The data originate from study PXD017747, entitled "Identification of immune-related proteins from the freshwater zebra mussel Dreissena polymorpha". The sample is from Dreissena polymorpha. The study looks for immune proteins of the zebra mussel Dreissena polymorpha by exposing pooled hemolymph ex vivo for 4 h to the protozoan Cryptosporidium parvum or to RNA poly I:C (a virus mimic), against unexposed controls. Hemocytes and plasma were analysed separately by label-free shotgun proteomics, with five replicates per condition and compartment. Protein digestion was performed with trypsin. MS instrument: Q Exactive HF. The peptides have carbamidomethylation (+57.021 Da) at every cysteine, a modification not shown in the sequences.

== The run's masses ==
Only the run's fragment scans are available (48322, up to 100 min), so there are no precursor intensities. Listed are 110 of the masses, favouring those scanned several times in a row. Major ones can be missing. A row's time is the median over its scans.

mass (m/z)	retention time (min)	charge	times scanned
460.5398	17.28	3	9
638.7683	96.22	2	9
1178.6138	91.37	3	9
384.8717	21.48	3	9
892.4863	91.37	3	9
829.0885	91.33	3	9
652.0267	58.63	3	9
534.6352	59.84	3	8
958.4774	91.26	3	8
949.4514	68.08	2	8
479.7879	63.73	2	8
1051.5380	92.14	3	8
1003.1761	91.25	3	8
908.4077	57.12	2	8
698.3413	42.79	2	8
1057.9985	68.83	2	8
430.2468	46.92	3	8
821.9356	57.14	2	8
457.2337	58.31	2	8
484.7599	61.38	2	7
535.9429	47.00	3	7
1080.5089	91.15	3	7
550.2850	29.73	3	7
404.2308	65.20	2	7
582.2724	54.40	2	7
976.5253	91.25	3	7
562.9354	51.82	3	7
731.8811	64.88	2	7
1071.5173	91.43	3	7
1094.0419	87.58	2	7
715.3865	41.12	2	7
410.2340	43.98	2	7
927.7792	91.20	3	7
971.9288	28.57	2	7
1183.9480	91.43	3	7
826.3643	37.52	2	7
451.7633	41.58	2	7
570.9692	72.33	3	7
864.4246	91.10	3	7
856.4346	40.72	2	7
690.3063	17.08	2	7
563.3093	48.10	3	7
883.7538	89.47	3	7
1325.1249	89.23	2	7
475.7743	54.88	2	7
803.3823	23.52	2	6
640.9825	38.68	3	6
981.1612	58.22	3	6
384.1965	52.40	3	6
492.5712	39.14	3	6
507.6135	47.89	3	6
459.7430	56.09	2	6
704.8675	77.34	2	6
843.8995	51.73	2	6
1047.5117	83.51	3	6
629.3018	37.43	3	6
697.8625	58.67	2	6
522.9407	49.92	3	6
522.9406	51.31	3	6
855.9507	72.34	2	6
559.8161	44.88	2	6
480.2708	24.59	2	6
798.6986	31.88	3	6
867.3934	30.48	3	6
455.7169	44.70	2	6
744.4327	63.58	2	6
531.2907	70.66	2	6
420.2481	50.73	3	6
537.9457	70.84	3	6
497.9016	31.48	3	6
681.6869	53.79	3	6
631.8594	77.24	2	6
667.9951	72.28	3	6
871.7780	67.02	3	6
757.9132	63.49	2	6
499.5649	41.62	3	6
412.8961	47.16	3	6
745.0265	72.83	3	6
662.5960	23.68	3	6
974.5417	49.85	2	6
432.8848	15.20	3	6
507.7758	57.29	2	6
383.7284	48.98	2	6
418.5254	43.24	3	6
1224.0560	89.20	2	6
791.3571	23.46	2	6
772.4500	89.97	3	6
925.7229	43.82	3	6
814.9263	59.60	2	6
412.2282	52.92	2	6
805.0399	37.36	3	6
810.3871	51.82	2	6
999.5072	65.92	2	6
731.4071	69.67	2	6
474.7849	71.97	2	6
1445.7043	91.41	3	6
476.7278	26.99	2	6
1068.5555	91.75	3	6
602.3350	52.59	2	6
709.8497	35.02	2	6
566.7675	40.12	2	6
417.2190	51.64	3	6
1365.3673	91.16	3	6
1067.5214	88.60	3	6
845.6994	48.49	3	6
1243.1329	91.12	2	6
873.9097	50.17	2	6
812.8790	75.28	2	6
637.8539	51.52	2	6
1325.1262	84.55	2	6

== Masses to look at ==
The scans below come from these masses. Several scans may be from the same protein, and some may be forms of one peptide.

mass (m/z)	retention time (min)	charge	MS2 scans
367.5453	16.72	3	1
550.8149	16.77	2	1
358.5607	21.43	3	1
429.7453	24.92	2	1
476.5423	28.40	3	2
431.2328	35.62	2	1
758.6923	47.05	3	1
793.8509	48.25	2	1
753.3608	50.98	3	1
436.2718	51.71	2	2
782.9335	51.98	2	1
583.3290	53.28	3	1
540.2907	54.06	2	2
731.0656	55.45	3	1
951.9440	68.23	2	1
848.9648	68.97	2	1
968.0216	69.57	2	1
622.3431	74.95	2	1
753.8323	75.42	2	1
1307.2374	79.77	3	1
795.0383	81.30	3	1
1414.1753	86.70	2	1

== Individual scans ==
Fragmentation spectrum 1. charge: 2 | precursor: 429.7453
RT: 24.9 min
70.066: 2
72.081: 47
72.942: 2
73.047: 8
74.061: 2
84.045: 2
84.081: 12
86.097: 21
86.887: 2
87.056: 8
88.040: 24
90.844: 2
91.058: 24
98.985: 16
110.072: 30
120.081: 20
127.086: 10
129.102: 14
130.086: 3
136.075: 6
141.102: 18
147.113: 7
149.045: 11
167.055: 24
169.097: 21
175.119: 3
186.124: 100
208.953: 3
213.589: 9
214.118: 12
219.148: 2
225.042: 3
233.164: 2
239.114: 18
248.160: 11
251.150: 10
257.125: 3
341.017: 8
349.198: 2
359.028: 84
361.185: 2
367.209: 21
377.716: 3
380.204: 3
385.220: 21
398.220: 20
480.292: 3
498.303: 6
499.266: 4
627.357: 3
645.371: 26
Assignments:
mz,ion
72.081,immonium V
74.061,immonium T
84.081,immonium K-17
86.097,immonium L/I
87.056,a(1)
110.072,immonium H
120.081,immonium F
129.102,y(1)-18
130.086,y(1)-17
147.113,y(1)
186.124,a(2)
214.118,b(2)
239.114,internal HT
248.160,y(2)
251.150,internal IH
361.185,b(3)
367.209,y(3)-18
385.220,y(3)
398.220,internal FIH
480.292,y(4)-18
498.303,y(4)
499.266,internal FIHT
627.357,y(5)-18
645.371,y(5)
Best candidate: NVFIHTK (firm, 99%)
Source protein: C3/C5 convertase (DPMN_149288, A0A9D4FB33)

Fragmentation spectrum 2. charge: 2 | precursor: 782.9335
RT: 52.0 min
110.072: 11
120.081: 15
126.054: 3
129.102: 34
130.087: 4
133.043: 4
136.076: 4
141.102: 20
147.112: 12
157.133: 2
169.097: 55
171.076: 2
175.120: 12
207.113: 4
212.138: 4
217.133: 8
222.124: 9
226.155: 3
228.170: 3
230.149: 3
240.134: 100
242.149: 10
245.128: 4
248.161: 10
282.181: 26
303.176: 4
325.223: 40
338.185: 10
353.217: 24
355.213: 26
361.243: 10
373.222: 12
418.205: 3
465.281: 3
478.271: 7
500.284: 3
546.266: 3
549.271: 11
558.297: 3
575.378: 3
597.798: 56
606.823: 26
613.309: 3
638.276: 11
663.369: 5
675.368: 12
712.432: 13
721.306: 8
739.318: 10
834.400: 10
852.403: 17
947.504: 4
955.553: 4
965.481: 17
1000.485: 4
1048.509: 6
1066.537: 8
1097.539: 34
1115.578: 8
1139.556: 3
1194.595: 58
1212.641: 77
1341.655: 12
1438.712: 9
Assignments:
mz,ion
110.072,immonium H
129.102,y(1)-18
130.087,y(1)-17
133.043,immonium C(cam)
141.102,a(2)
147.112,y(1)
169.097,b(2)
212.138,a(3)
222.124,b(3)-18
230.149,y(2)-18
240.134,b(3)
248.161,y(2)
282.181,internal PAL
325.223,a(4)
353.217,b(4)
361.243,y(3)
465.281,internal HTIL
546.266,b(11)^2
558.297,y(10)^2
575.378,y(5)
606.823,y(11)^2
663.369,y(12)^2
712.432,y(6)
955.553,y(9)
1115.578,y(10)
1212.641,y(11)
Best candidate: APALPCGSVHTILTK (firm, 99%)
Source protein: C3/C5 convertase (DPMN_149288, A0A9D4FB33)
Another precursor seems to contribute: KPFPPGSSINGFYR (2+), giving y(1) 175.120, b(2) 226.155, b(3) 373.222, y(9) 1000.485, y(10) 1097.539, y(11) 1194.595, y(12) 1341.655, y(13) 1438.712

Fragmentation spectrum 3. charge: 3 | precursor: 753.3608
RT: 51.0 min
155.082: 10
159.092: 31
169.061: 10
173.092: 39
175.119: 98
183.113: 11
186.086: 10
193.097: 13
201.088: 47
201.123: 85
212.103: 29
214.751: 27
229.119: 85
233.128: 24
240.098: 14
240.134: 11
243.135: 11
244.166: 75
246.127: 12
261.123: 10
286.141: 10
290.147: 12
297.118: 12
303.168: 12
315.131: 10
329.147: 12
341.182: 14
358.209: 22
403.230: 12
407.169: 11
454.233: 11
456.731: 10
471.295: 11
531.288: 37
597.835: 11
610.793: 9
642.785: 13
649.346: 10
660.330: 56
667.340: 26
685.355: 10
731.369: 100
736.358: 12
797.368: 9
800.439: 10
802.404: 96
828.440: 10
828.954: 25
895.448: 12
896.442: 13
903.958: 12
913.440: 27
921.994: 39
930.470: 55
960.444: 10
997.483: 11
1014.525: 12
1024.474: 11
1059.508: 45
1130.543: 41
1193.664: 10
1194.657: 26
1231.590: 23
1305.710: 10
Assignments:
mz,ion
173.092,a(2)
175.119,y(1)
201.088,b(2)
212.103,internal NP
243.135,internal LE
290.147,y(2)
329.147,internal AEQ
403.230,y(3)
456.731,y(8)-18^2
531.288,y(4)
660.330,y(5)
667.340,b(6)-18
685.355,b(6)
731.369,y(6)
802.404,y(7)
896.442,b(8)
913.440,y(8)-17
930.470,y(8)
1059.508,y(9)
1130.543,y(10)
1231.590,y(11)
Best candidate: EALEKNPNMTAEQAAEQLDR (firm, 99%)
Source protein: Proteasome subunit beta (DPMN_066479, A0A9D3YU37)
Another precursor seems to contribute: VEGQWGYIQHAESGKIINPK (3+), giving b(2) 229.119, y(2) 244.166, b(3) 286.141, y(3) 358.209, y(4) 471.295, y(11) 1193.664

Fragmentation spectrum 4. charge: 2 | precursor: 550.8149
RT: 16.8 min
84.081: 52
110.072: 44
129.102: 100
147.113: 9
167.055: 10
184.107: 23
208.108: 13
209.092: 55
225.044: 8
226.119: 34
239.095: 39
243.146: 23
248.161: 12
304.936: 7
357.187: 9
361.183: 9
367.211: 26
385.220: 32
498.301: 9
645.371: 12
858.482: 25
Against scan 1, the neutral mass is about 242.14 Da heavier. Recurring here: that scan's y(1), y(2), y(3), y(4) and y(5).
Assignments:
mz,ion
84.081,immonium K-17
110.072,immonium H
129.102,y(1)-18
147.113,y(1)
226.119,b(2)-17
243.146,b(2)
248.161,y(2)
357.187,b(3)
367.211,y(3)-18
385.220,y(3)
498.301,y(4)
645.371,y(5)
858.482,y(7)
Best candidate: NKNVFIHTK (firm, 99%)
Source protein: C3/C5 convertase (DPMN_149288, A0A9D4FB33)

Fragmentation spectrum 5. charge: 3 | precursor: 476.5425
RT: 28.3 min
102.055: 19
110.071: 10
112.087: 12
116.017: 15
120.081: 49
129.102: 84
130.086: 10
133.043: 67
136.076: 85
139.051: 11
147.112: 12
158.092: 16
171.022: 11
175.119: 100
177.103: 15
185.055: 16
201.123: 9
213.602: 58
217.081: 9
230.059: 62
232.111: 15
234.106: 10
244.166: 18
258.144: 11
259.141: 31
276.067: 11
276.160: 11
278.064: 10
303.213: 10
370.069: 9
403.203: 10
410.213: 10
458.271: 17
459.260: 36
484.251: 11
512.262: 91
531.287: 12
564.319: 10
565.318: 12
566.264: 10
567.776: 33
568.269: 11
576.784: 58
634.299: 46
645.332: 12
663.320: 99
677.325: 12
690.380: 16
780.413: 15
Assignments:
mz,ion
102.055,immonium E
112.087,immonium R-17
120.081,immonium F
133.043,a(1)
136.076,immonium Y
158.092,y(1)-17
175.119,y(1)
276.067,b(2)
403.203,y(3)
410.213,y(6)^2
512.262,y(8)^2
566.264,y(4)
567.776,y(9)-18^2
568.269,y(9)-17^2
576.784,y(9)^2
634.299,y(10)^2
663.320,y(5)
Best candidate: CDEGFRPYNNR (firm, 99%)
Source protein: C3/C5 convertase (DPMN_149288, A0A9D4FB33)

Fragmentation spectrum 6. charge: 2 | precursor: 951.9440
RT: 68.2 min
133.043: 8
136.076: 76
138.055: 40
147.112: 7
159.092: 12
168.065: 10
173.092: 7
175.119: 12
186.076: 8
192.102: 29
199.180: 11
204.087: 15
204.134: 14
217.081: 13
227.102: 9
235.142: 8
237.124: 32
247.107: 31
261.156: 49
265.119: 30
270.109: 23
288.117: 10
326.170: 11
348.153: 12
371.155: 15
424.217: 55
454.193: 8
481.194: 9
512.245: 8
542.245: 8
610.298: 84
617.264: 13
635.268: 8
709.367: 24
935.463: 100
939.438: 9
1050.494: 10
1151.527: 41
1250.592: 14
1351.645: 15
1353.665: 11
Assignments:
mz,ion
136.076,immonium Y
147.112,y(1)
159.092,immonium W
173.092,internal AT
204.134,y(2)
217.081,internal TN(deam)
227.102,internal PE
237.124,a(2)
247.107,b(2)-18
261.156,y(3)
265.119,b(2)
270.109,internal TN(deam)A-18
288.117,internal TN(deam)A
326.170,internal PEV
348.153,b(3)-18
424.217,y(4)
481.194,b(4)
610.298,y(5)
635.268,b(6)-18
709.367,y(6)
935.463,y(8)
1050.494,y(9)
1151.527,y(10)
1250.592,y(11)
1351.645,y(12)
Best candidate: YTTN(deam)ATVTDPEVWYGGK (good, 90%)
Source protein: Integrin alpha third immunoglobulin-like domain-containing protein (DPMN_191444, A0A9D3Y2B4)

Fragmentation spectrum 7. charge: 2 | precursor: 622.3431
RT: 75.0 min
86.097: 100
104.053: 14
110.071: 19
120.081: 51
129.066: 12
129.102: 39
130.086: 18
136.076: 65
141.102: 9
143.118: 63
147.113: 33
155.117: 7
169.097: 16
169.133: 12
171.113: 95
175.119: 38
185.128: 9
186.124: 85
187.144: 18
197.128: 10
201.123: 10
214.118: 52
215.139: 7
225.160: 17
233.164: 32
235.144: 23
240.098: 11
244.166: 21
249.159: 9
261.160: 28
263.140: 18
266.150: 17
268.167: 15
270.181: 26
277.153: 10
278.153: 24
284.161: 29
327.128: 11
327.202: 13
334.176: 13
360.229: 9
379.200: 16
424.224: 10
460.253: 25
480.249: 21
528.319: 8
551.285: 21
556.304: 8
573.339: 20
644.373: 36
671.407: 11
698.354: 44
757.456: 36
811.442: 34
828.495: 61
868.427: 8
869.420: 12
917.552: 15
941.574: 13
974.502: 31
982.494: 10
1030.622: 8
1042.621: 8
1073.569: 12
Assignments:
mz,ion
86.097,immonium L/I
104.053,immonium M
120.081,immonium F
129.102,y(1)-18
130.086,y(1)-17
136.076,immonium Y
143.118,a(2)
147.113,y(1)
171.113,b(2)
233.164,internal LF-28
235.144,internal VY-28
249.159,internal YL-28
261.160,internal LF
263.140,internal VY
270.181,b(3)
277.153,internal YL
278.153,y(2)
334.176,internal AVY
379.200,y(3)
424.224,internal YLF
480.249,y(4)
528.319,b(5)-18
551.285,y(5)
698.354,y(6)
811.442,y(7)
974.502,y(8)
1073.569,y(9)
Best candidate: VAVYLFATTMK (firm, 99%)
Source protein: C3/C5 convertase (DPMN_149288, A0A9D4FB33)
Another precursor seems to contribute: LSTIALALGVER (2+), giving y(1) 175.119, b(2) 201.123, y(4) 460.253, y(5) 573.339, y(6) 644.373, y(7) 757.456, y(8) 828.495, y(9) 941.574, y(10) 1042.621

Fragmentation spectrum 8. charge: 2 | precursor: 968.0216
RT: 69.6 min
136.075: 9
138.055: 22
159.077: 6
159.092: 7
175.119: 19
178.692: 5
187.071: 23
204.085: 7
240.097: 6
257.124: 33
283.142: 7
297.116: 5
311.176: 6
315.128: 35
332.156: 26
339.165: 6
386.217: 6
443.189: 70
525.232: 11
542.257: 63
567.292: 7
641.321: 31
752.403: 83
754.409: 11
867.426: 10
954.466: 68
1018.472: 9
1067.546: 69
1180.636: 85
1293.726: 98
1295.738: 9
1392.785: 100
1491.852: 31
Assignments:
mz,ion
136.075,immonium Y
159.077,a(2)
175.119,y(1)
187.071,b(2)
257.124,internal QQ
297.116,b(3)-18
315.128,b(3)
386.217,y(3)-18
443.189,b(4)
525.232,b(5)-17
542.257,b(5)
567.292,y(4)
641.321,b(6)
752.403,y(6)
754.409,b(7)
867.426,y(7)
954.466,y(8)
1067.546,y(9)
1180.636,y(10)
1293.726,y(11)
1392.785,y(12)
1491.852,y(13)
Best candidate: DAQQVVILISDGKYTQR as its M+1 isotope (firm, 99%)
Source protein: C3/C5 convertase (DPMN_149288, A0A9D4FB33)

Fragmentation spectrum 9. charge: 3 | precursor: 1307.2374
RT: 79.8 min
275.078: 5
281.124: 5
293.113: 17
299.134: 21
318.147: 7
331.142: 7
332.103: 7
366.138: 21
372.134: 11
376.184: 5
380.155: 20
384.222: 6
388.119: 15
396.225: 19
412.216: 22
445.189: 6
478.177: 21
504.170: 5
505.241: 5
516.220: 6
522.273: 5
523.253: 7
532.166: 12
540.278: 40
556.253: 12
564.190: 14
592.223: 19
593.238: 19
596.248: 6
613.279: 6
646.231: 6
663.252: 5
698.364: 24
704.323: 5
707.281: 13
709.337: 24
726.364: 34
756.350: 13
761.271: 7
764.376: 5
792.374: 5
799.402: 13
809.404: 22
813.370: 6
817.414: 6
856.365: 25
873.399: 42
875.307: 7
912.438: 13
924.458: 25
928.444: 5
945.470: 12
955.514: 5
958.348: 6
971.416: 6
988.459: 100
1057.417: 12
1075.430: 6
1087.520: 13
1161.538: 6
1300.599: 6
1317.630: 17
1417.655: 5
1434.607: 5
Assignments: nothing assigned
Best candidate: unknown

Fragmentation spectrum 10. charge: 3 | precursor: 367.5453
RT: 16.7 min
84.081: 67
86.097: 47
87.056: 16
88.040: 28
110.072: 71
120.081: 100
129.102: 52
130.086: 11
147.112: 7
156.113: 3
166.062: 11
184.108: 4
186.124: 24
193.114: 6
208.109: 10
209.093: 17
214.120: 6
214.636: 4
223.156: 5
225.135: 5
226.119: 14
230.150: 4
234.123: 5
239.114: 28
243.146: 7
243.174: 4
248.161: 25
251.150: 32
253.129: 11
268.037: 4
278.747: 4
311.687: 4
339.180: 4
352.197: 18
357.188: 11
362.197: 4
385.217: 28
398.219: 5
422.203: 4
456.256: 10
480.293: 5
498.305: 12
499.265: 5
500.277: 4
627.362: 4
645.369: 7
The same neutral mass as scan 4, at another charge and at about the same time. Recurring here: scan 4's b(2), b(3), y(1), y(2), y(3), y(4) and y(5).
Assignments:
mz,ion
84.081,immonium K-17
86.097,immonium L/I
87.056,a(1)
110.072,immonium H
120.081,immonium F
129.102,y(1)-18
130.086,y(1)-17
147.112,y(1)
184.108,y(3)-18^2
186.124,internal NV-28
193.114,y(3)^2
214.120,internal NV
223.156,internal IH-28
225.135,b(2)-18
226.119,b(2)-17
230.150,y(2)-18
239.114,internal HT
243.146,b(2)
248.161,y(2)
251.150,internal IH
339.180,b(3)-18
352.197,internal IHT
357.188,b(3)
385.217,y(3)
398.219,internal FIH
456.256,b(4)
480.293,y(4)-18
498.305,y(4)
499.265,internal FIHT
627.362,y(5)-18
645.369,y(5)
Best candidate: NKNVFIHTK (firm, 99%)
Source protein: C3/C5 convertase (DPMN_149288, A0A9D4FB33)

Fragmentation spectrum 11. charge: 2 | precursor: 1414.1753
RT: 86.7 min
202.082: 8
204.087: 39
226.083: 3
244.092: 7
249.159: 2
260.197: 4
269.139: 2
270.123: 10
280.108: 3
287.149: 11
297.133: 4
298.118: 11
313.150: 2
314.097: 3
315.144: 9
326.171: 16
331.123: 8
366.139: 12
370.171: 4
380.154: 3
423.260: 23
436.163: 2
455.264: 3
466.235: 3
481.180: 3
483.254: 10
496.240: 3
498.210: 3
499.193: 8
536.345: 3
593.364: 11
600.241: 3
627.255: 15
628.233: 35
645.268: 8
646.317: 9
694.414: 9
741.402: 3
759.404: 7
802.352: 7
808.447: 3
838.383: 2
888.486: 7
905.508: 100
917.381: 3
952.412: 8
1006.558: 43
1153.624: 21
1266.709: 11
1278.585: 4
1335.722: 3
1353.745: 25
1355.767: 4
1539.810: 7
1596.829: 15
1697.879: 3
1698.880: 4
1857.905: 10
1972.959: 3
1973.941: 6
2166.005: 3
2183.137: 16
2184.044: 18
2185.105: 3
Assignments:
mz,ion
202.082,internal SN
226.083,internal NE-18
244.092,internal NE
260.197,y(2)
287.149,a(2)
297.133,b(2)-18
298.118,b(2)-17
313.150,internal TPN
315.144,b(2)
326.171,internal PID
331.123,internal SNE
370.171,internal PNTG
423.260,y(3)
483.254,internal PNTGI
498.210,b(4)-18
499.193,b(4)-17
536.345,y(4)
593.364,y(5)
627.255,b(5)-18
628.233,b(5)-17
645.268,b(5)
646.317,internal PNTGIY
694.414,y(6)
808.447,y(7)
838.383,b(7)-17
888.486,y(8)-17
905.508,y(8)
952.412,b(8)-18
1006.558,y(9)
1153.624,y(10)
1266.709,y(11)
1335.722,y(12)-18
1353.745,y(12)
1539.810,y(13)
1596.829,y(14)
1697.879,y(15)
1698.880,y(15) iso1
1857.905,y(16)
1972.959,y(17)
Best candidate: QWSNEPIDCTGWSLFTPNTGIYLK (firm, 99%)
Source protein: C3/C5 convertase (DPMN_149288, A0A9D4FB33)

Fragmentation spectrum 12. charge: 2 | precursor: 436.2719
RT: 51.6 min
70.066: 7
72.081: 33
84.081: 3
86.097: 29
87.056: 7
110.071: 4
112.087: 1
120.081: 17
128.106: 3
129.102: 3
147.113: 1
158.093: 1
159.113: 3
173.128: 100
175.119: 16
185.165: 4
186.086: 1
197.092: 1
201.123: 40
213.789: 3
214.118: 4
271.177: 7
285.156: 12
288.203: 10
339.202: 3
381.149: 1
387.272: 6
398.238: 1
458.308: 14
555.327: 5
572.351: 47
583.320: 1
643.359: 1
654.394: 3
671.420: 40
Assignments:
mz,ion
72.081,immonium V
86.097,immonium L/I
87.056,immonium N
112.087,immonium R-17
158.093,y(1)-17
173.128,a(2)
175.119,y(1)
186.086,internal NA
201.123,b(2)
214.118,internal VN
271.177,y(2)-17
285.156,internal VNA
288.203,y(2)
387.272,y(3)
398.238,internal LVNA
458.308,y(4)
555.327,y(5)-17
572.351,y(5)
654.394,y(6)-17
671.420,y(6)
Best candidate: SLVNAVIR (firm, 99%)
Source protein: C3/C5 convertase (DPMN_149288, A0A9D4FB33)

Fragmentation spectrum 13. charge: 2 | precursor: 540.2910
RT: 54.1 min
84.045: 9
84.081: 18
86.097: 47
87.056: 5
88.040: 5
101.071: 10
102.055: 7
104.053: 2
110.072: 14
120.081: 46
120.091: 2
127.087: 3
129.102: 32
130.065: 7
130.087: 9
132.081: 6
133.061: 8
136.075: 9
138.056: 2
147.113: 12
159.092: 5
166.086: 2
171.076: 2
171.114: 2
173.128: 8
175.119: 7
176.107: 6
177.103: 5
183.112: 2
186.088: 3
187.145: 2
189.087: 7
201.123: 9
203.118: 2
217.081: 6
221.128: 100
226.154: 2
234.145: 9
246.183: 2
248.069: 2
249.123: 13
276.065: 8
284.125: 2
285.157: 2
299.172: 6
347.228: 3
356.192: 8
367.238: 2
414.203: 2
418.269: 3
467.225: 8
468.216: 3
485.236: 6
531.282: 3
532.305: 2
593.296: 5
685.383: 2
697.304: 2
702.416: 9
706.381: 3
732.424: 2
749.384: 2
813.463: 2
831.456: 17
Assignments:
mz,ion
84.045,immonium E-18
84.081,immonium K-17
86.097,immonium L/I
87.056,immonium N
102.055,immonium E
120.081,immonium F
129.102,y(1)-18
130.087,y(1)-17
147.113,y(1)
171.114,internal GL
173.128,internal IS-28
183.112,internal IS-18
186.088,internal NA
201.123,internal IS
221.128,a(2)
234.145,y(2)
249.123,b(2)
285.157,internal GLN
299.172,internal LNA
347.228,y(3)
356.192,internal GLNA
418.269,y(4)
531.282,p-18^2
532.305,y(5)
685.383,y(7)-17
702.416,y(7)
831.456,y(8)
Best candidate: TFEGLNAISK (firm, 99%)
Source protein: Actin-related protein 3 (DPMN_061012, A0A9D4C722)

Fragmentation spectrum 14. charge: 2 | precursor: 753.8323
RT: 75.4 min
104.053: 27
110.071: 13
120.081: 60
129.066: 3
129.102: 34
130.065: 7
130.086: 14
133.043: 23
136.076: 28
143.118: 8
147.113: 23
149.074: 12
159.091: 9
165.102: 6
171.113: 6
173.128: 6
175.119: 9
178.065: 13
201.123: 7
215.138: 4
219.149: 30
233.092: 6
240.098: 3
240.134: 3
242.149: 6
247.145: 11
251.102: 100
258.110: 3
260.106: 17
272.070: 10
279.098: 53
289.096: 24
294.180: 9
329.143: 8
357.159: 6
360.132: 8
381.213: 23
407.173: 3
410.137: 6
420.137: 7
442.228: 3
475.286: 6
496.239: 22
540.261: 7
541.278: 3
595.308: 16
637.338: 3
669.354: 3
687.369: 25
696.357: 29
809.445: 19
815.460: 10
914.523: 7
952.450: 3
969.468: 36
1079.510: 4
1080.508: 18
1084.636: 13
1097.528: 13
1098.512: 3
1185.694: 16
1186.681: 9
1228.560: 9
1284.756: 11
Assignments:
mz,ion
104.053,immonium M
120.081,immonium F
129.102,y(1)-18
130.086,y(1)-17
133.043,immonium C(cam)
136.076,immonium Y
147.113,y(1)
173.128,internal TV-28
201.123,internal TV
215.138,internal LT
251.102,a(2)
260.106,internal MQ
279.098,b(2)
289.096,internal QC
294.180,y(2)
381.213,y(3)
410.137,b(3)
420.137,internal MQC
496.239,y(4)
540.261,y(9)-18^2
595.308,y(5)
696.357,y(6)
809.445,y(7)
952.450,y(8)-17
969.468,y(8)
1079.510,y(9)-18
1080.508,y(9)-17
1097.528,y(9)
1228.560,y(10)
Best candidate: DYMQCLTVDSFK (firm, 99%)
Source protein: C3/C5 convertase (DPMN_149288, A0A9D4FB33)

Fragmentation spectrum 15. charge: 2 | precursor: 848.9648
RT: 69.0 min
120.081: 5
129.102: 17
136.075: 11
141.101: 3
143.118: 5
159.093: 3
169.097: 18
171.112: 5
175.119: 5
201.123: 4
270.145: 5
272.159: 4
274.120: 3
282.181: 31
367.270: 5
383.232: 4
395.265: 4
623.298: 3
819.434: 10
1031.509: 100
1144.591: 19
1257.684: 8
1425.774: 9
Assignments:
mz,ion
141.101,internal PA-28
143.118,a(2)
169.097,internal PA
171.112,b(2)
175.119,y(1)
201.123,internal VT
270.145,internal TPA
272.159,b(3)
282.181,internal PAL
395.265,internal PALI
819.434,y(8)
1031.509,y(10)
1144.591,y(11)
1257.684,y(12)
1425.774,y(14)
Best candidate: AVTPALIPDNSVISGSR (good, 90%)
Source protein: PFU domain-containing protein (DPMN_057134, A0A9D4HVR4)

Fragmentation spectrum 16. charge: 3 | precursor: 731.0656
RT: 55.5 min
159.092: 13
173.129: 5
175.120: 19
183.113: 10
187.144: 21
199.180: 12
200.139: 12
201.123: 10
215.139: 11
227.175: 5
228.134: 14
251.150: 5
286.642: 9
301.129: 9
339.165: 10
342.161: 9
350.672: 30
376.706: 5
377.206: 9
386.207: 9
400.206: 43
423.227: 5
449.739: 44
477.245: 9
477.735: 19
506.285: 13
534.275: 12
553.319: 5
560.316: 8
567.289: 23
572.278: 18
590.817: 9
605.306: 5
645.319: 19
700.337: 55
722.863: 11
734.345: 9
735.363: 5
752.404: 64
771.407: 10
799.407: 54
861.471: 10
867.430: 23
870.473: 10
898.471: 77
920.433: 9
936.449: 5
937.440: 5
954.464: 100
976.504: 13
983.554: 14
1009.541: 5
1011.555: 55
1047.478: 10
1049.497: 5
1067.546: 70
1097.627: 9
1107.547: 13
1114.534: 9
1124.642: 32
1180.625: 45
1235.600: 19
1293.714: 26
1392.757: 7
Assignments:
mz,ion
173.129,internal IS-28
175.120,y(1)
183.113,internal IS-18
199.180,internal IL-28
200.139,internal QV-28
201.123,internal IS
227.175,internal IL
228.134,internal QV
286.642,b(5)^2
342.161,b(6)-17^2
350.672,b(6)^2
376.706,y(6)^2
400.206,b(7)^2
449.739,b(8)^2
477.735,y(8)^2
506.285,b(9)^2
534.275,y(9)^2
567.289,y(4)
572.278,b(5)
590.817,y(10)^2
700.337,b(6)
752.404,y(6)
771.407,a(7)
799.407,b(7)
867.430,y(7)
870.473,a(8)
898.471,b(8)
936.449,y(8)-18
937.440,y(8)-17
954.464,y(8)
1011.555,b(9)
1067.546,y(9)
1124.642,b(10)
1180.625,y(10)
1293.714,y(11)
Best candidate: TRDAQQVVILISDGKYTQR (firm, 99%)
Source protein: C3/C5 convertase (DPMN_149288, A0A9D4FB33)
Another precursor seems to contribute: YHASILTNNEEWEQACVK (3+), giving b(2) 301.129, y(4) 477.245, y(5) 605.306, y(6) 734.345, y(7) 920.433

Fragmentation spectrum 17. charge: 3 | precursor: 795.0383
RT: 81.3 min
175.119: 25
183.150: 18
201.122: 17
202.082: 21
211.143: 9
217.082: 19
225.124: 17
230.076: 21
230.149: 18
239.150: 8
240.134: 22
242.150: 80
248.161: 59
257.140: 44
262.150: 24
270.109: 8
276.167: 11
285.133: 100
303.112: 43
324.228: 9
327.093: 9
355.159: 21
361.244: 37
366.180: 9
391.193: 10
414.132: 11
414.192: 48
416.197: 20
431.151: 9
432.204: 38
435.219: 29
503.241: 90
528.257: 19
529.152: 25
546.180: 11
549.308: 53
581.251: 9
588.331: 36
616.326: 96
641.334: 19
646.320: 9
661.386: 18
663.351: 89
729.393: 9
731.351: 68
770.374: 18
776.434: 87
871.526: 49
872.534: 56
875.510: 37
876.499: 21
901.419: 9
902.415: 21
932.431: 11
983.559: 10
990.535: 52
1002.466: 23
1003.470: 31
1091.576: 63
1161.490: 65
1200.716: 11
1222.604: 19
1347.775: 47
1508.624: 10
Assignments:
mz,ion
202.082,internal SN
217.082,internal TD
230.076,internal ND
230.149,y(2)-18
248.161,y(2)
257.140,a(2)
285.133,b(2)
303.112,internal NGM
361.244,y(3)
366.180,b(6)^2
414.192,b(3)-18
416.197,internal INGM
431.151,internal DSNN
432.204,b(3)
503.241,b(4)
549.308,y(5)
581.251,b(10)^2
588.331,a(5)
616.326,b(5)
646.320,y(6)-17
663.351,y(6)
731.351,b(6)
776.434,y(7)
875.510,y(8)
932.431,b(8)
990.535,y(9)
1091.576,y(10)
1161.490,b(10)
1222.604,y(11)
1508.624,b(13)
Best candidate: HFFAIDSNNDMTDVINGMITK (firm, 99%)
Source protein: C3/C5 convertase (DPMN_149288, A0A9D4FB33)

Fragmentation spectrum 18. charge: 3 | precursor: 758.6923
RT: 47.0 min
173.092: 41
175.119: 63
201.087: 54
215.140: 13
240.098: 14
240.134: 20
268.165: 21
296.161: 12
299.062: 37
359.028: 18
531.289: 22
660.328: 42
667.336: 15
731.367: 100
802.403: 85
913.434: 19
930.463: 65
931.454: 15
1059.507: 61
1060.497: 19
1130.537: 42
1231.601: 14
Compared with scan 3, the neutral mass is about 15.99 Da heavier. Shared peaks include scan 3's y(4), y(5), y(6), y(7), y(8), y(9), y(10) and y(11).
Assignments:
mz,ion
173.092,a(2)
175.119,y(1)
201.087,b(2)
296.161,b(3)-18
531.289,y(4)
660.328,y(5)
667.336,b(6)-18
731.367,y(6)
802.403,y(7)
913.434,y(8)-17
930.463,y(8)
1059.507,y(9)
1130.537,y(10)
1231.601,y(11)
Best candidate: EALEKNPNM(ox)TAEQAAEQLDR (firm, 99%)
Source protein: Proteasome subunit beta (DPMN_066479, A0A9D3YU37)

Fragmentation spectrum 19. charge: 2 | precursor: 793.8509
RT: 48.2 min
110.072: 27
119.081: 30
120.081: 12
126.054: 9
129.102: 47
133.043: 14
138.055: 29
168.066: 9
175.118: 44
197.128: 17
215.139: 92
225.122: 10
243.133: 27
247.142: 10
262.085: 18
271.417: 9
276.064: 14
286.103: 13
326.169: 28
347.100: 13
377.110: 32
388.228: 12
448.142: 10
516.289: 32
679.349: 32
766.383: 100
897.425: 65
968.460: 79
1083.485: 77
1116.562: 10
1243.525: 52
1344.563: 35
Assignments:
mz,ion
133.043,immonium C(cam)
175.118,y(1)
215.139,a(2)
225.122,b(2)-18
243.133,b(2)
262.085,internal TC
276.064,internal CD
326.169,b(3)-18
347.100,internal CDA
377.110,internal TCD
388.228,y(3)
516.289,y(4)
679.349,y(5)
766.383,y(6)
897.425,y(7)
968.460,y(8)
1083.485,y(9)
1243.525,y(10)
1344.563,y(11)
Best candidate: EITCDAMSYQNVR (firm, 99%)
Source protein: C3/C5 convertase (DPMN_149288, A0A9D4FB33)

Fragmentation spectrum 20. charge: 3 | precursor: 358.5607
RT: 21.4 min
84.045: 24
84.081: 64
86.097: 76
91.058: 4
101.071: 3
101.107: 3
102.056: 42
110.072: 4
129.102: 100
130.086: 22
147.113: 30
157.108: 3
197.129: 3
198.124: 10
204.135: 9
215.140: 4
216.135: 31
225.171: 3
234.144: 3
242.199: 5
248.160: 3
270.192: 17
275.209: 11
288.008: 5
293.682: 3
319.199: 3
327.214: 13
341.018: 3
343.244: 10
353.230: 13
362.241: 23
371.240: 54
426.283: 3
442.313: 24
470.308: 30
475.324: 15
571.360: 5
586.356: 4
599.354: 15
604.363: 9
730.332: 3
Assignments:
mz,ion
84.045,immonium E-18
84.081,immonium K-17
86.097,immonium L/I
101.107,immonium K
102.056,immonium E
129.102,y(1)-18
130.086,y(1)-17
147.113,y(1)
197.129,internal LT-18
198.124,internal SK-18
215.140,internal LT
216.135,internal SK
242.199,a(2)
270.192,b(2)
275.209,y(2)
293.682,y(5)-18^2
343.244,a(3)
353.230,b(3)-18
362.241,y(3)
371.240,b(3)
442.313,a(4)
470.308,b(4)
475.324,y(4)
571.360,a(5)
586.356,y(5)-18
599.354,b(5)
604.363,y(5)
Best candidate: RLTVELSKK (firm, 99%)
Source protein: glutamate dehydrogenase [NAD(P)(+)] (DPMN_024306, A0A9D4LPJ0)

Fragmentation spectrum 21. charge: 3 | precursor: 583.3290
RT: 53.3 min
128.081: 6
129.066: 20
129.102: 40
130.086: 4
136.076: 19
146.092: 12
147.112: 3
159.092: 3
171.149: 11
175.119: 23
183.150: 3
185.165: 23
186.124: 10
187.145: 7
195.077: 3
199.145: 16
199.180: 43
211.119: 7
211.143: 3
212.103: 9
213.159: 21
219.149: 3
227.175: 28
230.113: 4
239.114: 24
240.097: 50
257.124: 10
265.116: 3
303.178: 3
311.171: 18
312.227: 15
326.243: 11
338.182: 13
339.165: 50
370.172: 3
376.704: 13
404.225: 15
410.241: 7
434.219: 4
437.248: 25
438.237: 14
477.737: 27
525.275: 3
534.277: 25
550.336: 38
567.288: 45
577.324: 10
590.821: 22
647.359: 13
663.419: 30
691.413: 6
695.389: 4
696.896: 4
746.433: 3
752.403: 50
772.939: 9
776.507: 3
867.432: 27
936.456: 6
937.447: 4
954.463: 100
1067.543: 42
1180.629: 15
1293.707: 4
Against scan 16, this peptide measures about 443.21 Da lighter. Shared peaks include that scan's y(7), y(8), y(8)^2, y(9), y(9)^2, y(10), y(10)^2 and y(11). Shifted by that mass: that scan's b(6) to 257.124 (b(2) here).
Assignments:
mz,ion
136.076,immonium Y
171.149,internal VV-28
175.119,y(1)
185.165,internal VI-28
186.124,internal GK
199.145,internal VV
199.180,internal IL-28
212.103,internal TQ-18
213.159,internal VI
227.175,internal IL
230.113,internal TQ
239.114,b(2)-18
240.097,b(2)-17
257.124,b(2)
265.116,internal YT
303.178,y(2)
312.227,internal VVI
326.243,internal VIL
338.182,b(3)-18
339.165,b(3)-17
376.704,y(6)^2
404.225,y(3)
434.219,y(7)^2
437.248,b(4)-18
438.237,b(4)-17
477.737,y(8)^2
525.275,y(9)-18^2
534.277,y(9)^2
550.336,b(5)-18
567.288,y(4)
577.324,p-18^3
590.821,y(10)^2
647.359,y(11)^2
663.419,b(6)-18
695.389,y(5)
696.896,y(12)^2
746.433,y(13)^2
752.403,y(6)
776.507,b(7)-18
867.432,y(7)
936.456,y(8)-18
937.447,y(8)-17
954.463,y(8)
1067.543,y(9)
1180.629,y(10)
1293.707,y(11)
Best candidate: QQVVILISDGKYTQR (firm, 99%)
Source protein: C3/C5 convertase (DPMN_149288, A0A9D4FB33)

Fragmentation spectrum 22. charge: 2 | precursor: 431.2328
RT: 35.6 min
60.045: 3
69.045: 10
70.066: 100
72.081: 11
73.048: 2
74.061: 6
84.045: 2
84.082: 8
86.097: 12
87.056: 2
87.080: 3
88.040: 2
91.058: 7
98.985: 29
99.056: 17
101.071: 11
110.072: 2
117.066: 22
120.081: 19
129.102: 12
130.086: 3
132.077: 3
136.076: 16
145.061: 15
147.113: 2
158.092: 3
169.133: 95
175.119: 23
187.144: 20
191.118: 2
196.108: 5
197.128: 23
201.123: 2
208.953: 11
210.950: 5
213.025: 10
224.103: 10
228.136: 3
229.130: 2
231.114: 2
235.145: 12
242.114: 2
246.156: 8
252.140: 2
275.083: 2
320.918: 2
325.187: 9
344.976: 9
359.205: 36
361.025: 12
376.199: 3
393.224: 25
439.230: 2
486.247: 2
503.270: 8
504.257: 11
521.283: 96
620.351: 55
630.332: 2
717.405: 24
Assignments:
mz,ion
60.045,immonium S
70.066,immonium P
72.081,immonium V
84.045,immonium Q-17
101.071,immonium Q
117.066,a(2)
120.081,immonium F
145.061,b(2)
158.092,y(1)-17
169.133,internal PV-28
175.119,y(1)
197.128,internal PV
224.103,b(3)-18
228.136,internal VQ
229.130,y(2)-17
242.114,b(3)
246.156,y(2)
325.187,internal PVQ
359.205,y(6)^2
376.199,y(3)-17
393.224,y(3)
503.270,y(4)-18
504.257,y(4)-17
521.283,y(4)
620.351,y(5)
717.405,y(6)
Best candidate: GSPVQFAR (firm, 99%)
Source protein: C3/C5 convertase (DPMN_149288, A0A9D4FB33)

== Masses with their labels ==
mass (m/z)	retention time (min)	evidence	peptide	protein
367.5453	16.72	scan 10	NKNVFIHTK	C3/C5 convertase (A0A9D4FB33)
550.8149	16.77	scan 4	NKNVFIHTK	C3/C5 convertase (A0A9D4FB33)
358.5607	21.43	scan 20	RLTVELSKK	glutamate dehydrogenase [NAD(P)(+)] (A0A9D4LPJ0)
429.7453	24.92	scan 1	NVFIHTK	C3/C5 convertase (A0A9D4FB33)
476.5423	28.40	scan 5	CDEGFRPYNNR	C3/C5 convertase (A0A9D4FB33)
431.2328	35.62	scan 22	GSPVQFAR	C3/C5 convertase (A0A9D4FB33)
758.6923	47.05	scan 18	EALEKNPNM(ox)TAEQAAEQLDR	Proteasome subunit beta (A0A9D3YU37)
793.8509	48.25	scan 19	EITCDAMSYQNVR	C3/C5 convertase (A0A9D4FB33)
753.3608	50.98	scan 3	EALEKNPNMTAEQAAEQLDR	Proteasome subunit beta (A0A9D3YU37)
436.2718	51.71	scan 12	SLVNAVIR	C3/C5 convertase (A0A9D4FB33)
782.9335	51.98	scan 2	APALPCGSVHTILTK	C3/C5 convertase (A0A9D4FB33)
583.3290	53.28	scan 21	QQVVILISDGKYTQR	C3/C5 convertase (A0A9D4FB33)
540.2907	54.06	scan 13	TFEGLNAISK	Actin-related protein 3 (A0A9D4C722)
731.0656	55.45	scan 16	TRDAQQVVILISDGKYTQR	C3/C5 convertase (A0A9D4FB33)
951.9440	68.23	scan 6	YTTN(deam)ATVTDPEVWYGGK	Integrin alpha third immunoglobulin-like domain-containing protein (A0A9D3Y2B4)
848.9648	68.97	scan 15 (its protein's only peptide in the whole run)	AVTPALIPDNSVISGSR	PFU domain-containing protein (A0A9D4HVR4) (rests on one peptide)
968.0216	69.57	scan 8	DAQQVVILISDGKYTQR as its M+1 isotope	C3/C5 convertase (A0A9D4FB33)
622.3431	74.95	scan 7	VAVYLFATTMK	C3/C5 convertase (A0A9D4FB33)
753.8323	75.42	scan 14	DYMQCLTVDSFK	C3/C5 convertase (A0A9D4FB33)
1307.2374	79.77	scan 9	unassigned	-
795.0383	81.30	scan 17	HFFAIDSNNDMTDVINGMITK	C3/C5 convertase (A0A9D4FB33)
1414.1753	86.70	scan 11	QWSNEPIDCTGWSLFTPNTGIYLK	C3/C5 convertase (A0A9D4FB33)

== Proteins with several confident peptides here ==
- Scans 1, 2, 4, 5, 7, 8, 10, 11, 12, 14, 16, 17, 19, 21 and 22: 14 peptides of C3/C5 convertase (DPMN_149288, A0A9D4FB33). These scans cover residues 16-28, 49-71, 190-213, 219-226, 295-305, 366-392, 431-466 and 563-571 of its 758 residues.